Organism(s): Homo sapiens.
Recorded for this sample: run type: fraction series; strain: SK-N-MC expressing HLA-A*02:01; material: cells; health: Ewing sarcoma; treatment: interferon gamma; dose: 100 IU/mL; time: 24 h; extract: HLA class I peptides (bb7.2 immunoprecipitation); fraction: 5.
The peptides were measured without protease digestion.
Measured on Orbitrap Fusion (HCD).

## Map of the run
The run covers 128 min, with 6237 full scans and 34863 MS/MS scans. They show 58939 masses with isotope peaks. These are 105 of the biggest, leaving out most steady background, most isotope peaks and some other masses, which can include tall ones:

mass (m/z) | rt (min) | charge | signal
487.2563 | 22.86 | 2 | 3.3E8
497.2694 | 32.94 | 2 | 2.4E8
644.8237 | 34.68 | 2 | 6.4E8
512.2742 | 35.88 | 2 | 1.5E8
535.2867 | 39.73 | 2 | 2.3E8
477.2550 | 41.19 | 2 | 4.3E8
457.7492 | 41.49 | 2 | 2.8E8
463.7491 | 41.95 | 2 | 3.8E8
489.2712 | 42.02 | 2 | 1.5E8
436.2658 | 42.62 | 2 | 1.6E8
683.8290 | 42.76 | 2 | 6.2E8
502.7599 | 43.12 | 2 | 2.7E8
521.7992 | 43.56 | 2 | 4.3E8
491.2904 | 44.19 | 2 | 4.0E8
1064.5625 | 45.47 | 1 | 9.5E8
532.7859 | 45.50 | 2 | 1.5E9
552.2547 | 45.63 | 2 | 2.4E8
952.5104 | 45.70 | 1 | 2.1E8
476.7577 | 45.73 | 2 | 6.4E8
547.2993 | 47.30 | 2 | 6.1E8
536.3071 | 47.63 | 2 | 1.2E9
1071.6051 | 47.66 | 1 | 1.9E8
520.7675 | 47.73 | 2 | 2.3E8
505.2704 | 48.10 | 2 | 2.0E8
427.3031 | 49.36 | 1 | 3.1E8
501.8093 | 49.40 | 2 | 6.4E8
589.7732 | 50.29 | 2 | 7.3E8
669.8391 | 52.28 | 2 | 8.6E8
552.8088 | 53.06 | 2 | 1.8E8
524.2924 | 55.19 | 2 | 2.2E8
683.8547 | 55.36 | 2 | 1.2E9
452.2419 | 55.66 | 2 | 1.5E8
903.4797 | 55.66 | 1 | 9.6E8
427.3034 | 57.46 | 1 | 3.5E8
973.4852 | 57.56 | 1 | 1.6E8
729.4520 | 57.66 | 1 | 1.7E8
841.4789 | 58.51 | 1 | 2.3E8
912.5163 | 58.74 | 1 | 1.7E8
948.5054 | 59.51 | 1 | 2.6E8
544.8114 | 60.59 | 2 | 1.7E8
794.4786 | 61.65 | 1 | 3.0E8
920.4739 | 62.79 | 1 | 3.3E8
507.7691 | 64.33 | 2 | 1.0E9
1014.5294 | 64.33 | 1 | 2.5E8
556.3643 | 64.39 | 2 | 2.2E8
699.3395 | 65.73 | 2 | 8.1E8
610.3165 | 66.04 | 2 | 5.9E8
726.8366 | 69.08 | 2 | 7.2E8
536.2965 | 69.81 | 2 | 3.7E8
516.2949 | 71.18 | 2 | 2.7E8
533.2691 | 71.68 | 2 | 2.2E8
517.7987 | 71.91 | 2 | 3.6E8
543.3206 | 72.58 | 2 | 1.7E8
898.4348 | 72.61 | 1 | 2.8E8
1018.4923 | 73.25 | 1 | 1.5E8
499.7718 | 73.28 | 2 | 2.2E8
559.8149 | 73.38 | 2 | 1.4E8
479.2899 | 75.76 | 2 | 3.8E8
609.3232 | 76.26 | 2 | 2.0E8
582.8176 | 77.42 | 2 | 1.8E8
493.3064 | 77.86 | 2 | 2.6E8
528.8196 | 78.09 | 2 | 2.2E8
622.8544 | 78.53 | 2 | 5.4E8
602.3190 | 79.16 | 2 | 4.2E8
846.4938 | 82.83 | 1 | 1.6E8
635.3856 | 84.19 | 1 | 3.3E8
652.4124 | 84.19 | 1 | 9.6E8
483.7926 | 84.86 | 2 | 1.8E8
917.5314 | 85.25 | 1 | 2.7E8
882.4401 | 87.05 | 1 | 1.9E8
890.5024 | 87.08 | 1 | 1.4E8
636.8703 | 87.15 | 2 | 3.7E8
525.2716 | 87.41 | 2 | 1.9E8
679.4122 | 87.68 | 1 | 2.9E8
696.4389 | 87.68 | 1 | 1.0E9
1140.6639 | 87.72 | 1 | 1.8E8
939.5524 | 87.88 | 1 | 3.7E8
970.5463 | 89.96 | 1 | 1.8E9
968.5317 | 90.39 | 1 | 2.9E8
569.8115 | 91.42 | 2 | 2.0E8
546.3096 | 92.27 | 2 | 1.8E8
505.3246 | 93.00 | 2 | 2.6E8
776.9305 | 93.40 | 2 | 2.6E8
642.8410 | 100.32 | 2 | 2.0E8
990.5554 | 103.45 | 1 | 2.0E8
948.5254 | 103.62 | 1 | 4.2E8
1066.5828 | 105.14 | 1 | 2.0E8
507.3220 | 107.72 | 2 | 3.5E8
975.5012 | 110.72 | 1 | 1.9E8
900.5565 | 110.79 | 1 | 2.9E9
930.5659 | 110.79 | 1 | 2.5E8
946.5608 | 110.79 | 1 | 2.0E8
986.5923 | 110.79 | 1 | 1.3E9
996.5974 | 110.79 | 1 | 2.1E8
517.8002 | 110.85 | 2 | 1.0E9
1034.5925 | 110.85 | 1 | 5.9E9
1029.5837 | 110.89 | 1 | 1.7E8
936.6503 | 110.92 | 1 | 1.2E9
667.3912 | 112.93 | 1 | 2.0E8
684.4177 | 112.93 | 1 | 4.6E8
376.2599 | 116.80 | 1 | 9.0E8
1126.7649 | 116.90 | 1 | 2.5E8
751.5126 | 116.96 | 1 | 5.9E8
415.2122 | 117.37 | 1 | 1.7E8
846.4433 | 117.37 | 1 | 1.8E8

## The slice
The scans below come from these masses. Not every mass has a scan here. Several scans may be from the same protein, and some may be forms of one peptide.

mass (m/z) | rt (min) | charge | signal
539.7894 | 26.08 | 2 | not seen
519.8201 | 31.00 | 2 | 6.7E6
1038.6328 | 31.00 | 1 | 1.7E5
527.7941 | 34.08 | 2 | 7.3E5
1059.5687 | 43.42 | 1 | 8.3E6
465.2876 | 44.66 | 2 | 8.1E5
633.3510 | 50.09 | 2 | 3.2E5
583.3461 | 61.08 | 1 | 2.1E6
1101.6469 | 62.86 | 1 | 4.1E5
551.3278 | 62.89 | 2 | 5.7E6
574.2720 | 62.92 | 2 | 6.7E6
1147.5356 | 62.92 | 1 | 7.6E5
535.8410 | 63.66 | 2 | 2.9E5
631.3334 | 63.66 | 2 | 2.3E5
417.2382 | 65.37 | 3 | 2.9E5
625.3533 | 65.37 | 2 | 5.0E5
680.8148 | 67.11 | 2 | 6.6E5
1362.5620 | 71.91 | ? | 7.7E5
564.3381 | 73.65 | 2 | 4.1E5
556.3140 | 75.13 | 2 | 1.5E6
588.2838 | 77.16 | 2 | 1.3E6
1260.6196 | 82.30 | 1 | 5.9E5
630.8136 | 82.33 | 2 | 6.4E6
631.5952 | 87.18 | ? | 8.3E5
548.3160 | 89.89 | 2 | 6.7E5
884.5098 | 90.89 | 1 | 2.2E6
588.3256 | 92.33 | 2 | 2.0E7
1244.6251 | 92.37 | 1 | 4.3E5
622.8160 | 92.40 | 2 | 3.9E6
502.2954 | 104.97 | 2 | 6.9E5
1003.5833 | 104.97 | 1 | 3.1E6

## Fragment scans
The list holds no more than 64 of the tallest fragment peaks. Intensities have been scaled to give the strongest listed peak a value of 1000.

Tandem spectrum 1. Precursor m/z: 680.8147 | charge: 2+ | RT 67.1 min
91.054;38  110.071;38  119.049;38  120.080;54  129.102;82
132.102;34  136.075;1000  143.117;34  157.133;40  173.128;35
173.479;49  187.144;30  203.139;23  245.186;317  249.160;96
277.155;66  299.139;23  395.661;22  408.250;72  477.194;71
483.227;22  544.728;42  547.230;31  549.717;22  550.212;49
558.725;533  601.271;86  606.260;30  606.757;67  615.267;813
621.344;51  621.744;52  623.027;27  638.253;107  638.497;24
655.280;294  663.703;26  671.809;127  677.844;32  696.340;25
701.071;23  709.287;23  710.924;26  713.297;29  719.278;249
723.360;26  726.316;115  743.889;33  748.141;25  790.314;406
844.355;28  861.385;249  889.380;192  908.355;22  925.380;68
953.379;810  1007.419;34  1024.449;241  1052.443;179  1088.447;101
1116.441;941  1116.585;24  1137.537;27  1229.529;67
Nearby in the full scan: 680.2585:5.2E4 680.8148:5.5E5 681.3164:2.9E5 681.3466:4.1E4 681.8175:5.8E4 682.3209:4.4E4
Fragment matches:
  136.08 Y immonium
  1116.44 b(9)
  615.27 b(10)++
  953.38 b(8)
  558.73 b(9)++
  790.31 b(7)
  245.19 y(2)
  655.28 b(6)-CH4SO
  719.28 b(6)
  889.38 b(8)-CH4SO
  1052.44 b(9)-CH4SO
  671.81 precursor-H2O++
  726.32 b(7)-CH4SO
  1088.45 a(9)
  249.16 YL-CO internal
  408.25 y(3)
  477.19 b(8)++
  925.38 a(8)
  1229.53 b(10)
  606.76 b(10)-NH3++
  277.16 YL internal
  550.21 b(9)-NH3++
  132.10 y(1)
  547.23 b(4)
  606.26 b(10)-H2O++
  549.72 b(9)-H2O++
  395.66 b(7)++
Call: RM(ox)NEGDAYYLL
Match probability: 99%
From: Probable ATP-dependent RNA helicase DDX60 (DDX60, Q8IY21)

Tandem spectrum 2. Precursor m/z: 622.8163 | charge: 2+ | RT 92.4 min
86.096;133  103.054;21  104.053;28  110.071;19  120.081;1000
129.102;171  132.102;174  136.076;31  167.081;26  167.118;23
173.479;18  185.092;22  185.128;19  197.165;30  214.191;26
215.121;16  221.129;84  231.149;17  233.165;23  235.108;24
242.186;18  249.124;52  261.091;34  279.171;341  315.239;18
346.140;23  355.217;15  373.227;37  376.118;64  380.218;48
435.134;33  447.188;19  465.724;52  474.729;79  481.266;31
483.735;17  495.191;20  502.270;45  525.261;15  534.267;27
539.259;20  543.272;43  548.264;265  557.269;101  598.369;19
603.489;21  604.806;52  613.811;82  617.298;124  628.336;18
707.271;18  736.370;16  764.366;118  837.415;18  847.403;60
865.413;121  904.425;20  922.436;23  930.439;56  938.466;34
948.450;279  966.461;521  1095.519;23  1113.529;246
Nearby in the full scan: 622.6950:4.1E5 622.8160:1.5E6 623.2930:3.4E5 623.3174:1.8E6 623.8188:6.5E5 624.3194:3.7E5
Fragment matches:
  120.08 F immonium
  966.46 b(8)
  279.17 y(2)
  948.45 b(8)-H2O
  548.26 b(9)-H2O++
  1113.53 b(9)
  132.10 y(1)
  86.10 L/I immonium
  617.30 b(5)
  865.41 b(7)
  764.37 b(6)
  557.27 b(9)++
  221.13 FT-CO internal
  613.81 precursor-H2O++
  474.73 b(8)-H2O++
  376.12 MED internal
  847.40 b(7)-H2O
  249.12 FT internal
  380.22 y(3)
  502.27 b(4)
  373.23 b(3)
  938.47 a(8)
  261.09 ME internal
  481.27 y(4)
  104.05 M immonium
  214.19 a(2)
  1095.52 b(9)-H2O
  242.19 b(2)
  628.34 y(5)
  837.42 a(7)
  483.74 b(8)++
  736.37 a(6)
  355.22 b(3)-H2O
Call: KIMEDFTTFL
Match probability: 99%
From: Probable ATP-dependent RNA helicase DDX60 (DDX60, Q8IY21)

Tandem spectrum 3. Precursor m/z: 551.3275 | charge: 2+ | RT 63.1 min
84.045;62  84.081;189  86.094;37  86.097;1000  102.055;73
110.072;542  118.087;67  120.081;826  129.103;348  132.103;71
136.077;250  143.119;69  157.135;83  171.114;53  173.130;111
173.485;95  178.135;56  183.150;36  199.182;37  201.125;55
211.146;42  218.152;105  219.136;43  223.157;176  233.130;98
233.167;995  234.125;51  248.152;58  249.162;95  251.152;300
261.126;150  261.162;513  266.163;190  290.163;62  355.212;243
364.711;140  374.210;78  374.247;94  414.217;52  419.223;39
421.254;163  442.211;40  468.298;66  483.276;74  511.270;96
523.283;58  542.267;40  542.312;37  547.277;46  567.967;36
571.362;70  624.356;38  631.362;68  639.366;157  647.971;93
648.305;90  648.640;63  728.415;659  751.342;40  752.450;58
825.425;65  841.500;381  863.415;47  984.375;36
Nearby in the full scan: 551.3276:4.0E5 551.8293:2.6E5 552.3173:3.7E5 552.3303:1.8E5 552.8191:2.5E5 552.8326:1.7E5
Fragment matches:
  86.10 L/I immonium
  233.17 a(2)
  120.08 F immonium
  728.42 y(6)
  110.07 H immonium
  261.16 b(2)
  841.50 y(7)
  251.15 IH internal
  136.08 Y immonium
  355.21 y(3)
  266.16 HK internal
  84.08 K-NH3 immonium
  223.16 IH-CO internal
  421.25 y(7)++
  639.37 PYIHK internal
  261.13 PY internal
  364.71 y(6)++
  218.15 y(2)
  233.13 PY-CO internal
  511.27 PYIH internal
  374.25 b(3)
  374.21 LPY internal
  631.36 y(5)
  468.30 y(4)
  201.13 y(2)-NH3
  414.22 YIH internal
  211.15 LP internal
  542.31 YIHK internal
  183.15 LP-CO internal
Call: FILPYIHKA
Match probability: 99%
From: Lysophospholipid acyltransferase 5 (LPCAT3, Q6P1A2)

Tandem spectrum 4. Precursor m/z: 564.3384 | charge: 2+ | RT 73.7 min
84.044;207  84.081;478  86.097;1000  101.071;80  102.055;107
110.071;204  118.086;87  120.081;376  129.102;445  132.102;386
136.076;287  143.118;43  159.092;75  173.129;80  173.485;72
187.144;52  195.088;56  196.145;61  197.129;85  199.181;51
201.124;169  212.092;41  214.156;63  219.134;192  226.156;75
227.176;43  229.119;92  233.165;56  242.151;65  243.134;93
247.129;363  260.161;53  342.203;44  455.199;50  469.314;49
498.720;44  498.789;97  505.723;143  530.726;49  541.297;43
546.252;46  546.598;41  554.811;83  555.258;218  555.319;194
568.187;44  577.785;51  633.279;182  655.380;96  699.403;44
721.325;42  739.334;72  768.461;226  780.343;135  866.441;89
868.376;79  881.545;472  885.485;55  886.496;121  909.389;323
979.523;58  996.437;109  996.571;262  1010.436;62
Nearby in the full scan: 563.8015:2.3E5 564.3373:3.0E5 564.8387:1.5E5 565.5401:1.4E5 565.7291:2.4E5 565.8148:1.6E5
Fragment matches:
  86.10 L/I immonium
  84.08 K-NH3 immonium
  881.55 b(8)
  132.10 y(1)
  247.13 y(2)
  996.57 b(9)
  768.46 b(7)
  84.04 E-H2O immonium
  886.50 y(8)
  102.06 E immonium
  498.79 b(9)++
  655.38 b(6)
  229.12 y(2)-H2O
  101.07 Q immonium
  469.31 b(4)
  342.20 y(3)-H2O
Call: KLVQGELIDI
Match probability: 99%
From: Lysophospholipid acyltransferase 5 (LPCAT3, Q6P1A2)
Likely interfering peptide: HGFAGYFETV (2+), giving y(1) 118.09, b(2) 195.09, y(2) 219.13, b(6) 633.28, b(7) 780.34, b(8) 909.39, b(9) 1010.44

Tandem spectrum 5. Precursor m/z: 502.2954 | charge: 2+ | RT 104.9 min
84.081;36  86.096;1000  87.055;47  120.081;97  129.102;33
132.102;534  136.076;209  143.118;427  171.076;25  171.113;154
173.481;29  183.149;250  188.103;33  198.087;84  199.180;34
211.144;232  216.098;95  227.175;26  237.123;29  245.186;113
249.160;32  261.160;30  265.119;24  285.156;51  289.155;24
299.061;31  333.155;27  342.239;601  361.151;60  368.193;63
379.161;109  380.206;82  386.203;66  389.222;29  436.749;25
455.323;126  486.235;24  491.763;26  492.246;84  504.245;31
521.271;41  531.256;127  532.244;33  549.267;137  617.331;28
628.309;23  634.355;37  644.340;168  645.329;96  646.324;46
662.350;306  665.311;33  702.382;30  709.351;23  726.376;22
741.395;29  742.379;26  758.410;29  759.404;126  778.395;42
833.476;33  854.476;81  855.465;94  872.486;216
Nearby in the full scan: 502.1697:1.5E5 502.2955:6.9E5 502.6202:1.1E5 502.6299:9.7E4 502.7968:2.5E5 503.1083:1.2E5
Fragment matches:
  86.10 L/I immonium
  342.24 y(3)
  132.10 y(1)
  143.12 a(2)
  662.35 b(6)
  183.15 IP-CO internal
  211.14 IP internal
  872.49 b(8)
  136.08 Y immonium
  644.34 b(6)-H2O
  171.11 b(2)
  549.27 b(5)
  531.26 b(5)-H2O
  759.40 b(7)
  455.32 y(4)
  245.19 y(2)
  379.16 NTY internal
  645.33 b(6)-NH3
  216.10 NT internal
  855.47 b(8)-NH3
  492.25 INTY internal
  198.09 NT-H2O internal
  854.48 b(8)-H2O
  386.20 b(4)
  368.19 b(4)-H2O
  361.15 NTY-H2O internal
  285.16 b(3)
  87.06 N immonium
  521.27 a(5)
  634.36 a(6)
  833.48 y(7)
  532.24 b(5)-NH3
  188.10 NT-CO internal
  237.12 TY-CO internal
  741.40 b(7)-H2O
  742.38 b(7)-NH3
  227.18 y(2)-H2O
  265.12 TY internal
Call: GINTYIPLI
Match probability: 99%
From: RNA binding protein fox-1 homolog 2 (RBFOX2, O43251)

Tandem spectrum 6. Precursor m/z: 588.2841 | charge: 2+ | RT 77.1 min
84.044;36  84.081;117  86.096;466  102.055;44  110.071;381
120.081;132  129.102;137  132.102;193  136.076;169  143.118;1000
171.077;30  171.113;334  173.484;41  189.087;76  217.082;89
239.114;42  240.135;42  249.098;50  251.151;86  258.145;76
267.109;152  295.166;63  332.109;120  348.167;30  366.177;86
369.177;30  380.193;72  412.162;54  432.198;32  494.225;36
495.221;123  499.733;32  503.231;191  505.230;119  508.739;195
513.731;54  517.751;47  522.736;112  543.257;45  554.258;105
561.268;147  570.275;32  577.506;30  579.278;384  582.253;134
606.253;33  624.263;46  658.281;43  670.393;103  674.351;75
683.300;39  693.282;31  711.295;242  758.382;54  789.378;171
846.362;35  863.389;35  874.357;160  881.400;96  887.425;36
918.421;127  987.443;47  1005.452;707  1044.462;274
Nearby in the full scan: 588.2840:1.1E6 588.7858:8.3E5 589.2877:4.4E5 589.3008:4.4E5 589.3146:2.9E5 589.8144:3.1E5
Fragment matches:
  143.12 a(2)
  1005.45 y(8)
  86.10 L/I immonium
  579.28 precursor-H2O++
  110.07 H immonium
  171.11 b(2)
  1044.46 b(9)
  132.10 y(1)
  503.23 y(8)++
  789.38 y(6)
  136.08 Y immonium
  267.11 HE internal
  561.27 y(4)
  918.42 y(7)
  495.22 EDLH internal
  332.11 SED internal
  522.74 b(9)++
  881.40 b(8)
  217.08 SE internal
  366.18 DLH internal
  251.15 LH internal
  258.15 b(3)
  189.09 SE-CO internal
  674.35 y(5)
  380.19 LHE internal
  295.17 y(2)
  513.73 b(9)-H2O++
  249.10 HE-H2O internal
  987.44 y(8)-H2O
  543.26 y(4)-H2O
  102.06 E immonium
  239.11 HE-CO internal
  240.14 b(3)-H2O
  494.23 y(8)-H2O++
  84.04 E-H2O immonium
  863.39 b(8)-H2O
  432.20 b(8)-H2O++
  369.18 b(4)-H2O
Call: GLSEDLHEYL
Match probability: 99%
From: PI-PLC X domain-containing protein 1 (PLCXD1, Q9NUJ7)

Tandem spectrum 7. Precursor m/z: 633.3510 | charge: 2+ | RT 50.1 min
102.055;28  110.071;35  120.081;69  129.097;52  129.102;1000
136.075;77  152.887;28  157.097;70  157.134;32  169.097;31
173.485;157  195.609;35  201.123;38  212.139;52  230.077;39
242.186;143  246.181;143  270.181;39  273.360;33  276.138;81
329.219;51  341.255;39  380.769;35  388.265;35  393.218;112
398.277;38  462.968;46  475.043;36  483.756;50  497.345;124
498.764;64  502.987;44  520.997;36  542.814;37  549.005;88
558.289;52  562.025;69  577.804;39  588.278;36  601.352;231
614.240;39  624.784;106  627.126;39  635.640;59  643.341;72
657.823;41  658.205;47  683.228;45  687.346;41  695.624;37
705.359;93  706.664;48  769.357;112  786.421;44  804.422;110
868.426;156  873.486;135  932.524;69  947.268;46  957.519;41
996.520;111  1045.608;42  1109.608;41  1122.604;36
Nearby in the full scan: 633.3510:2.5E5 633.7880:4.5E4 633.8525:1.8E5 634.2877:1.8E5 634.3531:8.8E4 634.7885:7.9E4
Fragment matches:
  129.10 a(2)
  601.35 precursor-CH4SO++
  868.43 y(7)
  246.18 y(2)
  242.19 a(3)
  873.49 b(8)
  497.35 b(5)
  769.36 y(6)
  393.22 y(3)
  996.52 y(8)
  804.42 y(7)-CH4SO
  705.36 y(6)-CH4SO
  276.14 M(ox)K internal
  157.10 b(2)
  932.52 y(8)-CH4SO
  120.08 F immonium
  498.76 y(8)++
  558.29 y(5)-CH4SO
  329.22 y(3)-CH4SO
  1045.61 y(9)-CH4SO
  1109.61 y(9)
  230.08 ND internal
  270.18 b(3)
  341.26 VIK internal
  398.28 b(4)
Call: GVIKVFNDM(ox)KV
Match probability: 99%
From: Cofilin-1 (CFL1, P23528)

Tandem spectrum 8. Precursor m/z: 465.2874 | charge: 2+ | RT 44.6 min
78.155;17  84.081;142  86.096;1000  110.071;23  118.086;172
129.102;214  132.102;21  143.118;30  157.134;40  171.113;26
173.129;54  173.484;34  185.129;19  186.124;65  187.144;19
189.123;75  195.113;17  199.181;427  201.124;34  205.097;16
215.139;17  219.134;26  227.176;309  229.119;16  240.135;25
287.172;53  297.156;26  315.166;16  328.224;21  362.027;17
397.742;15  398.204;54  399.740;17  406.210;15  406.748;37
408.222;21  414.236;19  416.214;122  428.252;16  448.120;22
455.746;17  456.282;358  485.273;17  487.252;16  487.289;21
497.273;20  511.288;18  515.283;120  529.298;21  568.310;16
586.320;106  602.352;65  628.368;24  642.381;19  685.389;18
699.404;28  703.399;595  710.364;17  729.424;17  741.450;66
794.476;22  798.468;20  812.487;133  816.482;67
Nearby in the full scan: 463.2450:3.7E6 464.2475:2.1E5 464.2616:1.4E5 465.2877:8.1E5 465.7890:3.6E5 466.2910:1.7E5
Fragment matches:
  86.10 L/I immonium
  703.40 y(7)
  199.18 a(2)
  456.28 precursor-H2O++
  227.18 b(2)
  118.09 y(1)
  84.08 K-NH3 immonium
  812.49 b(8)
  416.21 TGKE internal
  189.12 y(2)
  816.48 y(8)
  741.45 b(7)
  602.35 y(6)
  186.12 GK internal
  287.17 TGK internal
  406.75 b(8)++
  201.12 EV-CO internal
  171.11 y(2)-H2O
  297.16 GKE-H2O internal
  794.48 b(8)-H2O
  328.22 b(3)
  798.47 y(8)-H2O
  187.14 LT-CO internal
  642.38 b(6)
  414.24 GKEV internal
  685.39 y(7)-H2O
  215.14 LT internal
  399.74 y(8)-H2O++
  229.12 EV internal
  315.17 GKE internal
  428.25 KEVA internal
  397.74 b(8)-H2O++
Call: ILTGKEVAV
Match probability: 99%
From: Serine/threonine-protein kinase MARK2 (MARK2, Q7KZI7)

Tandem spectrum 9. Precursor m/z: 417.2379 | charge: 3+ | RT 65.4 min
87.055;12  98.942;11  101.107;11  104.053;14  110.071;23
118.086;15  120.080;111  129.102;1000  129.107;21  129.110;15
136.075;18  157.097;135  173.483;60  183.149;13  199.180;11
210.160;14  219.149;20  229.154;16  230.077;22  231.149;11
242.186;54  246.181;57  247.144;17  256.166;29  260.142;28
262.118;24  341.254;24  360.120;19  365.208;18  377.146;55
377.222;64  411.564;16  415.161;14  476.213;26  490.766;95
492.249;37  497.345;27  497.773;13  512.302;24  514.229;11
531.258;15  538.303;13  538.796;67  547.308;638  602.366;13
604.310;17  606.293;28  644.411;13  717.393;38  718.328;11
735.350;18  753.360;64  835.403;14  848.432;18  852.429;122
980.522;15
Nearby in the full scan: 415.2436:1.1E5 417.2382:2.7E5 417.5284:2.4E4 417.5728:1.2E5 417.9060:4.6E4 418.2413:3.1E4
Relative to scan 7, this peptide measures about 16.00 Da lighter. Shared peaks include that scan's b(2), b(5) and y(2). Shifted by that mass, divided by the ion's charge: scan 7's y(3) to 377.22, y(6) to 753.36, y(7) to 852.43, y(8) to 980.52, y(8)++ to 490.77.
Fragment matches:
  129.10 a(2)
  547.31 y(9)++
  157.10 b(2)
  852.43 y(7)
  120.08 F immonium
  490.77 y(8)++
  538.80 y(9)-NH3++
  377.22 y(3)
  753.36 y(6)
  246.18 y(2)
  377.15 FND internal
  242.19 a(3)
  492.25 y(4)
  606.29 y(5)
  260.14 MK internal
  497.35 b(5)
  476.21 VFND internal
  341.25 VIK internal
  262.12 FN internal
  230.08 ND internal
  219.15 VF-CO internal
  365.21 y(9)+++
  735.35 y(6)-H2O
  247.14 VF internal
  411.56 precursor-NH3+++
  229.15 y(2)-NH3
  980.52 y(8)
  118.09 y(1)
  104.05 M immonium
  835.40 y(7)-NH3
  538.30 y(9)-H2O++
  644.41 b(6)
  87.06 N immonium
  101.11 K immonium
Call: GVIKVFNDMKV
Match probability: 99%
From: Cofilin-1 (CFL1, P23528)

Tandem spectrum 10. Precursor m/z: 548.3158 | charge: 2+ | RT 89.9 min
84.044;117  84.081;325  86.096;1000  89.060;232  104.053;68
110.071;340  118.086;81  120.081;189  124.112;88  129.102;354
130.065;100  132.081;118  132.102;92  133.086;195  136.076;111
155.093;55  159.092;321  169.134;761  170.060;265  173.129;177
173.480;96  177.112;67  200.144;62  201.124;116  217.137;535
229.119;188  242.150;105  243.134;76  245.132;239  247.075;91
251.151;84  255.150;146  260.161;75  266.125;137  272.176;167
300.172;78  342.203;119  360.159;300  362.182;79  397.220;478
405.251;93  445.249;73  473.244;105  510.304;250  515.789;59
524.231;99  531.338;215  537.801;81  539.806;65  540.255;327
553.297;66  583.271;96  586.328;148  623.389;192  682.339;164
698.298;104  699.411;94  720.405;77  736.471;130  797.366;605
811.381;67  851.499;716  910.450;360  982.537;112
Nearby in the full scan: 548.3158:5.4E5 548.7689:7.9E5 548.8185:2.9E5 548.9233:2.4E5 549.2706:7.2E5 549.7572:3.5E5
Fragment matches:
  86.10 L/I immonium
  851.50 y(7)
  217.14 a(2)
  397.22 y(3)
  110.07 H immonium
  360.16 b(3)
  510.30 y(4)
  245.13 b(2)
  623.39 y(5)
  229.12 DL internal
  586.33 b(5)
  266.13 HQ internal
  736.47 y(6)
  342.20 DLL internal
  84.04 Q-NH3 immonium
  201.12 DL-CO internal
  982.54 y(8)
  242.15 y(2)-H2O
  473.24 b(4)
  699.41 b(6)
  132.10 y(1)
  247.08 MD internal
  251.15 IH internal
  243.13 y(2)-NH3
  260.16 y(2)
  445.25 a(4)
  104.05 M immonium
  539.81 precursor-NH3++
Call: LMDLLIHQL
Match probability: 99%
From: S phase cyclin A-associated protein in the endoplasmic reticulum (SCAPER, Q9BY12)

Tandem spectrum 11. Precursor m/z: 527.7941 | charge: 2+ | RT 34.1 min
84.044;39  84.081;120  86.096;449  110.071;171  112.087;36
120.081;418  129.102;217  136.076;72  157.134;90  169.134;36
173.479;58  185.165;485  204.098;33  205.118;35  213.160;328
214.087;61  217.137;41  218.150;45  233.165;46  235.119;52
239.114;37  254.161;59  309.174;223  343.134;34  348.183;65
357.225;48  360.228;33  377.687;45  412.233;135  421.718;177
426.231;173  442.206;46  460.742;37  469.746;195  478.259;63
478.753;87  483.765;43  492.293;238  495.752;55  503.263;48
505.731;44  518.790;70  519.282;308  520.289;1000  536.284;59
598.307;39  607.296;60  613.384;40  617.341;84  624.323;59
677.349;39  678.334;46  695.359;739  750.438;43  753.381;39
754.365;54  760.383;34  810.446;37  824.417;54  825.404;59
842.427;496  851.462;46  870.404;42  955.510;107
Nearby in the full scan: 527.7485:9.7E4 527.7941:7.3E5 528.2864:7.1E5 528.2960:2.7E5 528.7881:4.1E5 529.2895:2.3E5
Fragment matches:
  695.36 y(6)
  842.43 y(7)
  185.17 a(2)
  86.10 L/I immonium
  120.08 F immonium
  213.16 b(2)
  519.28 precursor-NH3++
  469.75 y(8)-NH3++
  421.72 y(7)++
  110.07 H immonium
  955.51 y(8)
  518.79 precursor-H2O++
  348.18 y(6)++
  478.26 y(8)++
  825.40 y(7)-NH3
  254.16 PR internal
  824.42 y(7)-H2O
  678.33 y(6)-NH3
  442.21 y(4)
  750.44 b(6)
  613.38 b(5)
  677.35 y(6)-H2O
  598.31 y(5)
  239.11 HT internal
  112.09 R-NH3 immonium
  360.23 b(3)
  204.10 y(2)
Call: VLFPRHTNA
Match probability: 99%
From: Actin-related protein 2/3 complex subunit 2 (ARPC2, O15144)
Likely interfering peptide: RLSYPPHSV (2+), giving y(2) 205.12, b(3) 357.23, b(4) 520.29, y(5) 536.28, b(5) 617.34

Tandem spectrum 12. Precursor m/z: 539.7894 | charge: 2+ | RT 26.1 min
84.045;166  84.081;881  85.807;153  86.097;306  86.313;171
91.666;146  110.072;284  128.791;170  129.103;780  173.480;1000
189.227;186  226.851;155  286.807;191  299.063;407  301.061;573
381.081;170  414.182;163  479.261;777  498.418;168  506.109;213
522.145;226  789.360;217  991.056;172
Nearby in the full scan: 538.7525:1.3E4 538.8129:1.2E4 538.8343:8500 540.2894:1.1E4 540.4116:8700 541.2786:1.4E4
Fragment matches: none
Call: no peptide assigned

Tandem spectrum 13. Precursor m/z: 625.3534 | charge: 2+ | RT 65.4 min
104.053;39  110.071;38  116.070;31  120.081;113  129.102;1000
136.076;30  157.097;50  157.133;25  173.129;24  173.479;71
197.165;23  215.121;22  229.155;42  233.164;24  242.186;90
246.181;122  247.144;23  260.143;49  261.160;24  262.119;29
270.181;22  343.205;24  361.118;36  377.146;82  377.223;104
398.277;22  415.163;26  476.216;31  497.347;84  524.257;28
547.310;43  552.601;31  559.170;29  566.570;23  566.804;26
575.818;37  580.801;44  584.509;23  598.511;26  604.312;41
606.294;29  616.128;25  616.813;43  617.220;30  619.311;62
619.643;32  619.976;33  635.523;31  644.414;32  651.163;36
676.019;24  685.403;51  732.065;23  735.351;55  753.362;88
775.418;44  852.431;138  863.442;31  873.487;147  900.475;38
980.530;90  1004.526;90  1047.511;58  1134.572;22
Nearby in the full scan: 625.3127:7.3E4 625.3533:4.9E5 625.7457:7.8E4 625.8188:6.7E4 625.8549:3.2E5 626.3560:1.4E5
Same neutral mass as scan 9, at another charge and at about the same time. The peaks in common include that scan's b(6), y(2), y(3), y(5), y(6), y(7), y(8) and y(9)++.
Fragment matches:
  129.10 a(2)
  873.49 b(8)
  852.43 y(7)
  246.18 y(2)
  120.08 F immonium
  377.22 y(3)
  1004.53 b(9)
  242.19 a(3)
  980.53 y(8)
  753.36 y(6)
  497.35 b(5)
  377.15 FND internal
  735.35 y(6)-H2O
  157.10 b(2)
  260.14 MK internal
  547.31 y(9)++
  229.16 y(2)-NH3
  104.05 M immonium
  361.12 NDM internal
  644.41 b(6)
  476.22 VFND internal
  606.29 y(5)
  262.12 FN internal
  247.14 VF internal
  398.28 b(4)
  270.18 b(3)
Call: GVIKVFNDMKV
Match probability: 99%
From: Cofilin-1 (CFL1, P23528)

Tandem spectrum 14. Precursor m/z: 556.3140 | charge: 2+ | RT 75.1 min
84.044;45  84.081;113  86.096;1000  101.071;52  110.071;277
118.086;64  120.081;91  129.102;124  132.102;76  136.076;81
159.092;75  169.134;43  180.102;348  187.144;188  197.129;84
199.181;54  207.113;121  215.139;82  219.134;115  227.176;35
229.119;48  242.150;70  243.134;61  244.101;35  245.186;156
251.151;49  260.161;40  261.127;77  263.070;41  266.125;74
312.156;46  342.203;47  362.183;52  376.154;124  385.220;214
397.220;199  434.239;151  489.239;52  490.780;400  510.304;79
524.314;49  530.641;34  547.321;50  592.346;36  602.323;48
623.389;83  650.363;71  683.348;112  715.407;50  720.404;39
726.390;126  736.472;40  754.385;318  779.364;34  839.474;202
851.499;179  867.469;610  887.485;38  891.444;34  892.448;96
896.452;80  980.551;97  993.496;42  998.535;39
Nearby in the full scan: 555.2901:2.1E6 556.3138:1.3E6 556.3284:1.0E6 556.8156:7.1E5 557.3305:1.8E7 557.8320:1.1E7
Against scan 10, this peptide measures about 16.00 Da heavier. The peaks in common include that scan's y(1), y(2), y(3), y(4), y(5), y(6) and y(7). Shifted by that mass: scan 10's b(2) to 261.13, b(3) to 376.15, b(4) to 489.24, b(5) to 602.32, b(6) to 715.41.
Fragment matches:
  86.10 L/I immonium
  110.07 H immonium
  397.22 y(3)
  851.50 y(7)
  376.15 b(3)
  197.13 b(2)-CH4SO
  623.39 y(5)
  510.30 y(4)
  261.13 b(2)
  132.10 y(1)
  242.15 y(2)-H2O
  243.13 y(2)-NH3
  489.24 b(4)
  101.07 Q immonium
  715.41 b(6)
  524.31 precursor-CH4SO++
  602.32 b(5)
  342.20 DLL internal
  312.16 b(3)-CH4SO
  84.04 Q-NH3 immonium
  260.16 y(2)
  736.47 y(6)
  998.54 y(8)
Call: LM(ox)DLLIHQL
Match probability: 99%
From: S phase cyclin A-associated protein in the endoplasmic reticulum (SCAPER, Q9BY12)
Likely interfering peptide: RLDPSGGALLL (2+), giving y(2) 245.19, b(3) 385.22, b(7) 683.35, b(8) 754.39, b(9) 867.47, b(10) 980.55

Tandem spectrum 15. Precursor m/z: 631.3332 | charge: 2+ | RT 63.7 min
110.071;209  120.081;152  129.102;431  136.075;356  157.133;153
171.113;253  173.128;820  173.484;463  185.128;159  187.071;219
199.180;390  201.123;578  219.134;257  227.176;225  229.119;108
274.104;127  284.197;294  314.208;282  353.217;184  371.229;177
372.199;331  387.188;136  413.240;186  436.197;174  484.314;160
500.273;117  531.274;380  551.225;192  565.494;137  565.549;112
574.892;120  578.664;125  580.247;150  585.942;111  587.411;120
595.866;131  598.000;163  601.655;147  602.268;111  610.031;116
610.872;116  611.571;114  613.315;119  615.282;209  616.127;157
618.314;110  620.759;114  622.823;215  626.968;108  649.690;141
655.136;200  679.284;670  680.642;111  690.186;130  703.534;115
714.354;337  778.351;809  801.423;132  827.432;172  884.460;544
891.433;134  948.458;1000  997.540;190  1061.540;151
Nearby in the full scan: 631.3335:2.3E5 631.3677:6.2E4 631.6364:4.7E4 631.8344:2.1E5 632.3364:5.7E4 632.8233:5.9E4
Fragment matches:
  948.46 y(8)
  173.13 a(2)
  778.35 y(6)
  679.28 y(5)
  201.12 b(2)
  884.46 y(8)-CH4SO
  531.27 y(9)++
  714.35 y(6)-CH4SO
  372.20 y(3)-CH4SO
  284.20 LIG internal
  314.21 b(3)
  622.82 precursor-NH3++
  615.28 y(5)-CH4SO
  551.23 y(4)
  997.54 y(9)-CH4SO
  353.22 b(4)-H2O
  371.23 b(4)
  436.20 y(3)
  827.43 y(7)-CH4SO
  484.31 b(5)
  1061.54 y(9)
  891.43 y(7)
Call: SLIGLVQDNRM(ox)
Match probability: 99%
From: Probable ATP-dependent RNA helicase DDX60 (DDX60, Q8IY21)

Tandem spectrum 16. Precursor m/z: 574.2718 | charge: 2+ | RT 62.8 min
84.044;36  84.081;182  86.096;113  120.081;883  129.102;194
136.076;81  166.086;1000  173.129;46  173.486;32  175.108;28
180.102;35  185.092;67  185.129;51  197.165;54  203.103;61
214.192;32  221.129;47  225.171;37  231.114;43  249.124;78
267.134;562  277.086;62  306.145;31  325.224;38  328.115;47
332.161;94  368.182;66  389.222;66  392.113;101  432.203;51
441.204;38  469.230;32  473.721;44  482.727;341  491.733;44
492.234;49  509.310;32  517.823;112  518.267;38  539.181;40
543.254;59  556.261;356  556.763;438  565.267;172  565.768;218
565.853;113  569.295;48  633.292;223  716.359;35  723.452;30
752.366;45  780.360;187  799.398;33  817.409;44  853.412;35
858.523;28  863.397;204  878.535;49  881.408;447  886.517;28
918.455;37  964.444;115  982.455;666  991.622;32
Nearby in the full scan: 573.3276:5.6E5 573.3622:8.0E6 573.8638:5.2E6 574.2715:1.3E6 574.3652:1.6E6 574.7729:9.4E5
Fragment matches:
  166.09 y(1)
  120.08 F immonium
  982.46 b(8)
  267.13 y(2)
  881.41 b(7)
  482.73 b(8)-H2O++
  633.29 b(5)
  565.77 precursor-H2O++ iso1
  863.40 b(7)-H2O
  780.36 b(6)
  84.08 K-NH3 immonium
  565.27 precursor-H2O++
  964.44 b(8)-H2O
  86.10 L/I immonium
  392.11 M(ox)ED internal
  249.12 y(2)-H2O
  185.09 TT-H2O internal
  368.18 y(3)
  389.22 b(3)
  277.09 M(ox)E internal
  203.10 TT internal
  432.20 b(7)-H2O++
  492.23 b(8)++ iso1
  569.30 b(5)-CH4SO
  752.37 a(6)
  817.41 b(7)-CH4SO
  491.73 b(8)++
  539.18 M(ox)EDF internal
  518.27 b(4)
  441.20 b(7)++
  325.22 b(3)-CH4SO
  918.46 b(8)-CH4SO
  84.04 E-H2O immonium
  716.36 b(6)-CH4SO
  853.41 a(7)
  214.19 a(2)
  175.11 TT-CO internal
Call: KIM(ox)EDFTTF
Match probability: 99%
From: Probable ATP-dependent RNA helicase DDX60 (DDX60, Q8IY21)

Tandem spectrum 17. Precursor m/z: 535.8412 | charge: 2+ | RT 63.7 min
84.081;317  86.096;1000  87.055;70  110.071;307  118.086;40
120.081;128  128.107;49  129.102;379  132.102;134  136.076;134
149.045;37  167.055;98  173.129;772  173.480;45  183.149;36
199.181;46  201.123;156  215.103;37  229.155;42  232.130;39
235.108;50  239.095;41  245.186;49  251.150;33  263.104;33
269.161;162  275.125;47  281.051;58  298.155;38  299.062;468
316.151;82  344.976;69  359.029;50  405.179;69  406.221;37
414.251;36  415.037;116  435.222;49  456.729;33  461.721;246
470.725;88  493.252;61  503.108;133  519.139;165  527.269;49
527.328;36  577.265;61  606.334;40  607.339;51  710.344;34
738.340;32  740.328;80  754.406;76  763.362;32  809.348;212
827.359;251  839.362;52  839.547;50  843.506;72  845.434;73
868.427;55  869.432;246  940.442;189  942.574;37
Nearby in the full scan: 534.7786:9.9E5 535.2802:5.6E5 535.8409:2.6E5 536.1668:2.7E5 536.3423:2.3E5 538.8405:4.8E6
Fragment matches:
  86.10 L/I immonium
  84.08 K-NH3 immonium
  843.51 y(7)
  87.06 N immonium
  839.55 b(7)
  118.09 y(1)
  232.13 y(2)
  942.57 y(8)
  215.10 y(2)-NH3
  527.33 precursor-NH3++
  414.25 b(3)
Call: KVWKIALNV
Match probability: 98%
From: TBC1 domain family member 23 (TBC1D23, Q9NUY8)

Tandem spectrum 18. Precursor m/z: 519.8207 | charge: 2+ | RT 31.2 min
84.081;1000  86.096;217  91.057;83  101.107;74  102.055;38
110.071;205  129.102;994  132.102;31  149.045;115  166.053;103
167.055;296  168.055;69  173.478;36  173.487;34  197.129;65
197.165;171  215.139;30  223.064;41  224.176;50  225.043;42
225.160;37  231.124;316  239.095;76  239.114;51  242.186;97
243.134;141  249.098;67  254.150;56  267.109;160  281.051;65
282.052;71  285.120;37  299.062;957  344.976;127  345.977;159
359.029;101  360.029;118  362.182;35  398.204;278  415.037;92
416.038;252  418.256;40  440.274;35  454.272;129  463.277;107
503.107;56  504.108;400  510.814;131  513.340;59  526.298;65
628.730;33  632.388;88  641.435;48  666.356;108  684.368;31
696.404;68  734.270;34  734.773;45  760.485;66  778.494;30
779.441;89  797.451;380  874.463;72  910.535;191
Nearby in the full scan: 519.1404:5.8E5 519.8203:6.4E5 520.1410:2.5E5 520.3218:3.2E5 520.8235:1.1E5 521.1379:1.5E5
Fragment matches:
  84.08 K-NH3 immonium
  797.45 y(7)
  398.20 y(3)
  86.10 L/I immonium
  110.07 H immonium
  910.54 y(8)
  243.13 y(2)-H2O
  510.81 precursor-H2O++
  454.27 b(8)++
  242.19 b(2)
  779.44 y(7)-H2O
  101.11 a(1)
  696.40 y(6)
  760.49 b(7)-H2O
  526.30 y(4)
  513.34 b(5)
  224.18 b(2)-H2O
  641.44 b(6)
  102.06 E immonium
  225.16 b(2)-NH3
  132.10 y(1)
  778.49 b(7)
Call: KLTGIKHEL
Match probability: 99%
From: Cofilin-1 (CFL1, P23528)

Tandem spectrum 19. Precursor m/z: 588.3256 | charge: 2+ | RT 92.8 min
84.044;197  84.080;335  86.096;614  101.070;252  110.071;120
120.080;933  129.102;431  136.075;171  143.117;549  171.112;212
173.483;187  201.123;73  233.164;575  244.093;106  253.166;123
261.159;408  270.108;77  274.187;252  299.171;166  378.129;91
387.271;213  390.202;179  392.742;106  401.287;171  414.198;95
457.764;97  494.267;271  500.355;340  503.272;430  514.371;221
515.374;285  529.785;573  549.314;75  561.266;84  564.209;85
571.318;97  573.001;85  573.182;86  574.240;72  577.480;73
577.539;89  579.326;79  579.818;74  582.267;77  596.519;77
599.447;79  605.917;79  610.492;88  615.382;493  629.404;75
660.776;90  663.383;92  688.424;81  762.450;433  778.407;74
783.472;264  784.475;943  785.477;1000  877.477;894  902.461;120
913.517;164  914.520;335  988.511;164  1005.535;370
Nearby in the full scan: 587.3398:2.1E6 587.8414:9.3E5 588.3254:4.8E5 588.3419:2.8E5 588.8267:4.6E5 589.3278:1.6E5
Fragment matches:
  120.08 F immonium
  877.48 y(7)
  86.10 L/I immonium
  529.79 b(9)++
  143.12 a(2)
  615.38 y(5)
  762.45 y(6)
  503.27 y(8)++
  1005.54 y(8)
  500.36 y(4)
  494.27 y(8)-H2O++
  101.07 Q immonium
  274.19 y(2)
  387.27 y(3)
  171.11 b(2)
  84.04 Q-NH3 immonium
  299.17 b(3)
  988.51 y(8)-NH3
  902.46 b(8)
  244.09 QD internal
  414.20 b(4)
  378.13 DFD internal
  561.27 b(5)
Call: GLQDFDLLRV
Match probability: 50%
Could also be: GLQDFDLIRV [50%]
From: Protein kinase C iota type (PRKCI, P41743) (or a close relative)
Likely interfering peptide: FLEPGDLRLL (2+), giving b(2) 261.16, b(3) 390.20, y(3) 401.29, y(4) 514.37, y(7) 783.47

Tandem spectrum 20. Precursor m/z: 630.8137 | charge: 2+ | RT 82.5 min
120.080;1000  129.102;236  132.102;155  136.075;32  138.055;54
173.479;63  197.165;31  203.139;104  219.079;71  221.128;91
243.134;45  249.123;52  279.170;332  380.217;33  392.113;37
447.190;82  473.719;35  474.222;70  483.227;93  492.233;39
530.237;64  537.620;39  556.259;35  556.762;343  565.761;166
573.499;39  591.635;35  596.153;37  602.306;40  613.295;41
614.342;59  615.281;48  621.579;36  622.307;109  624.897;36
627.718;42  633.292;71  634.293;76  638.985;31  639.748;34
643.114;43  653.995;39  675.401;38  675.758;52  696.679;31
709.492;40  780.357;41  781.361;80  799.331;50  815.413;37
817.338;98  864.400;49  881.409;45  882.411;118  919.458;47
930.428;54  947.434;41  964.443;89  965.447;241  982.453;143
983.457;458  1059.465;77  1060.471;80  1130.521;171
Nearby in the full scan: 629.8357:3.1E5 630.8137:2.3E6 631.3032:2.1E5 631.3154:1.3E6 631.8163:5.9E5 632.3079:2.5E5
Against scan 2, this peptide measures about 15.99 Da heavier. Recurring here: that scan's y(1), y(2) and y(3). Moved by the same mass: that scan's b(5) to 633.29, b(6) to 780.36, b(7) to 881.41, b(8) to 982.45.
Fragment matches:
  120.08 F immonium
  279.17 y(2)
  132.10 y(1)
  982.45 b(8)
  221.13 FT-CO internal
  964.44 b(8)-H2O
  633.29 b(5)
  249.12 FT internal
  615.28 b(5)-H2O
  881.41 b(7)
  780.36 b(6)
  392.11 M(ox)ED internal
  556.26 b(9)-H2O++
  380.22 y(3)
Call: KIM(ox)EDFTTFL
Match probability: 99%
From: Probable ATP-dependent RNA helicase DDX60 (DDX60, Q8IY21)

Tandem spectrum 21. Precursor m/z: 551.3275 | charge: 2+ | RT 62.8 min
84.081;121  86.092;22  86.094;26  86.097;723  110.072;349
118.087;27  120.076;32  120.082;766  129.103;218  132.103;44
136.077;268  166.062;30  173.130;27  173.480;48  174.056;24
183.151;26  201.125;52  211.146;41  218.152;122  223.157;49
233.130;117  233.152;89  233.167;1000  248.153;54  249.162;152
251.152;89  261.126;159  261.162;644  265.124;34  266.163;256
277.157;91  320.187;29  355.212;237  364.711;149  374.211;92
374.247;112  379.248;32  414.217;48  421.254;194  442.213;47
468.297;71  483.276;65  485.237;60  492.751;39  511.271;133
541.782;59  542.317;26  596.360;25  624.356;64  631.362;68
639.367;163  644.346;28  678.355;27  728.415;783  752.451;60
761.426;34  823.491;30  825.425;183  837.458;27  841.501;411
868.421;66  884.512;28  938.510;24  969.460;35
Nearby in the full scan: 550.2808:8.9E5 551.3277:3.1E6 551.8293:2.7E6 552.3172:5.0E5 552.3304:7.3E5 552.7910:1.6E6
The same precursor as scan 3 and at about the same time. Recurring here: that scan's y(2), y(3), y(4), y(5), y(6), y(6)++, y(7) and y(7)++.
Fragment matches:
  233.17 a(2)
  728.42 y(6)
  120.08 F immonium
  86.10 L/I immonium
  261.16 b(2)
  841.50 y(7)
  110.07 H immonium
  136.08 Y immonium
  266.16 HK internal
  355.21 y(3)
  421.25 y(7)++
  639.37 PYIHK internal
  261.13 PY internal
  249.16 YI-CO internal
  364.71 y(6)++
  511.27 PYIH internal
  218.15 y(2)
  84.08 K-NH3 immonium
  233.13 PY-CO internal
  374.25 b(3)
  374.21 LPY internal
  277.16 YI internal
  251.15 IH internal
  468.30 y(4)
  631.36 y(5)
  201.13 y(2)-NH3
  223.16 IH-CO internal
  414.22 YIH internal
  211.15 LP internal
  379.25 IHK internal
  884.51 b(7)
  542.32 YIHK internal
  183.15 LP-CO internal
Call: FILPYIHKA
Match probability: 99%
From: Lysophospholipid acyltransferase 5 (LPCAT3, Q6P1A2)

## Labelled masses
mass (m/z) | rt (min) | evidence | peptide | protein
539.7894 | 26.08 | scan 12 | not assigned | -
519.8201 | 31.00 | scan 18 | KLTGIKHEL | CFL1
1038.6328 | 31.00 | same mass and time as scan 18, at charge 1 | KLTGIKHEL | CFL1
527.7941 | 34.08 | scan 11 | VLFPRHTNA | ARPC2
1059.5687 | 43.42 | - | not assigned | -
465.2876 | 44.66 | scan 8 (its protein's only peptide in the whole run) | ILTGKEVAV | MARK2 (rests on one peptide)
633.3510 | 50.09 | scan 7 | GVIKVFNDM(ox)KV | CFL1
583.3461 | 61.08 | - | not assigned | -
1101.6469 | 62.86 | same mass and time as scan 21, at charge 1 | FILPYIHKA | LPCAT3
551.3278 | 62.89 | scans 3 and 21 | FILPYIHKA | LPCAT3
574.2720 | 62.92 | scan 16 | KIM(ox)EDFTTF | DDX60
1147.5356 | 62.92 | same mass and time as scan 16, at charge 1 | KIM(ox)EDFTTF | DDX60
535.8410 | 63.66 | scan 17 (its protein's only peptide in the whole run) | KVWKIALNV | TBC1D23 (rests on one peptide)
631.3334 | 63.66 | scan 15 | SLIGLVQDNRM(ox) | DDX60
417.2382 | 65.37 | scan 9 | GVIKVFNDMKV | CFL1
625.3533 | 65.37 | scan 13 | GVIKVFNDMKV | CFL1
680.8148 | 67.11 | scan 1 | RM(ox)NEGDAYYLL | DDX60
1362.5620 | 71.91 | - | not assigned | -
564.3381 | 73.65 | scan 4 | KLVQGELIDI | LPCAT3
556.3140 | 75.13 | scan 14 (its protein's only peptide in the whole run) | LM(ox)DLLIHQL | SCAPER (rests on one peptide)
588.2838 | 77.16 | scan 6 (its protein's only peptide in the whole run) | GLSEDLHEYL | PLCXD1 (rests on one peptide)
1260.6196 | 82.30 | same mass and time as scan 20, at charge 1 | KIM(ox)EDFTTFL | DDX60
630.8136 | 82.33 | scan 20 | KIM(ox)EDFTTFL | DDX60
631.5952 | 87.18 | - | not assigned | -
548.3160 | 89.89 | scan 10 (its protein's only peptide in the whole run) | LMDLLIHQL | SCAPER (rests on one peptide)
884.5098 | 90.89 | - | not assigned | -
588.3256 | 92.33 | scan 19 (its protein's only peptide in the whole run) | GLQDFDLLRV (I or L uncertain) | PRKCI (or a close relative) (rests on one peptide)
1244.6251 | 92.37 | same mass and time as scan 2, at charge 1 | KIMEDFTTFL | DDX60
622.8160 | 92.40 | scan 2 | KIMEDFTTFL | DDX60
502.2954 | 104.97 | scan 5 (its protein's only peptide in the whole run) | GINTYIPLI | RBFOX2 (rests on one peptide)
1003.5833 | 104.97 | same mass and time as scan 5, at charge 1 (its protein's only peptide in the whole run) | GINTYIPLI | RBFOX2 (rests on one peptide)

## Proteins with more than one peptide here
- Scans 1, 2, 15, 16 and 20: 4 peptides of Probable ATP-dependent RNA helicase DDX60 (DDX60, Q8IY21). These scans cover residues 1531-1540 and 1650-1669 of its 1712 residues.
- Scans 3, 4 and 21: 2 peptides of Lysophospholipid acyltransferase 5 (LPCAT3, Q6P1A2). These scans cover residues 210-219 and 467-475 of its 487 residues.
- Scans 7, 9, 13 and 18: 2 peptides of Cofilin-1 (CFL1, P23528). These scans cover residues 10-20 and 127-135 of its 166 residues.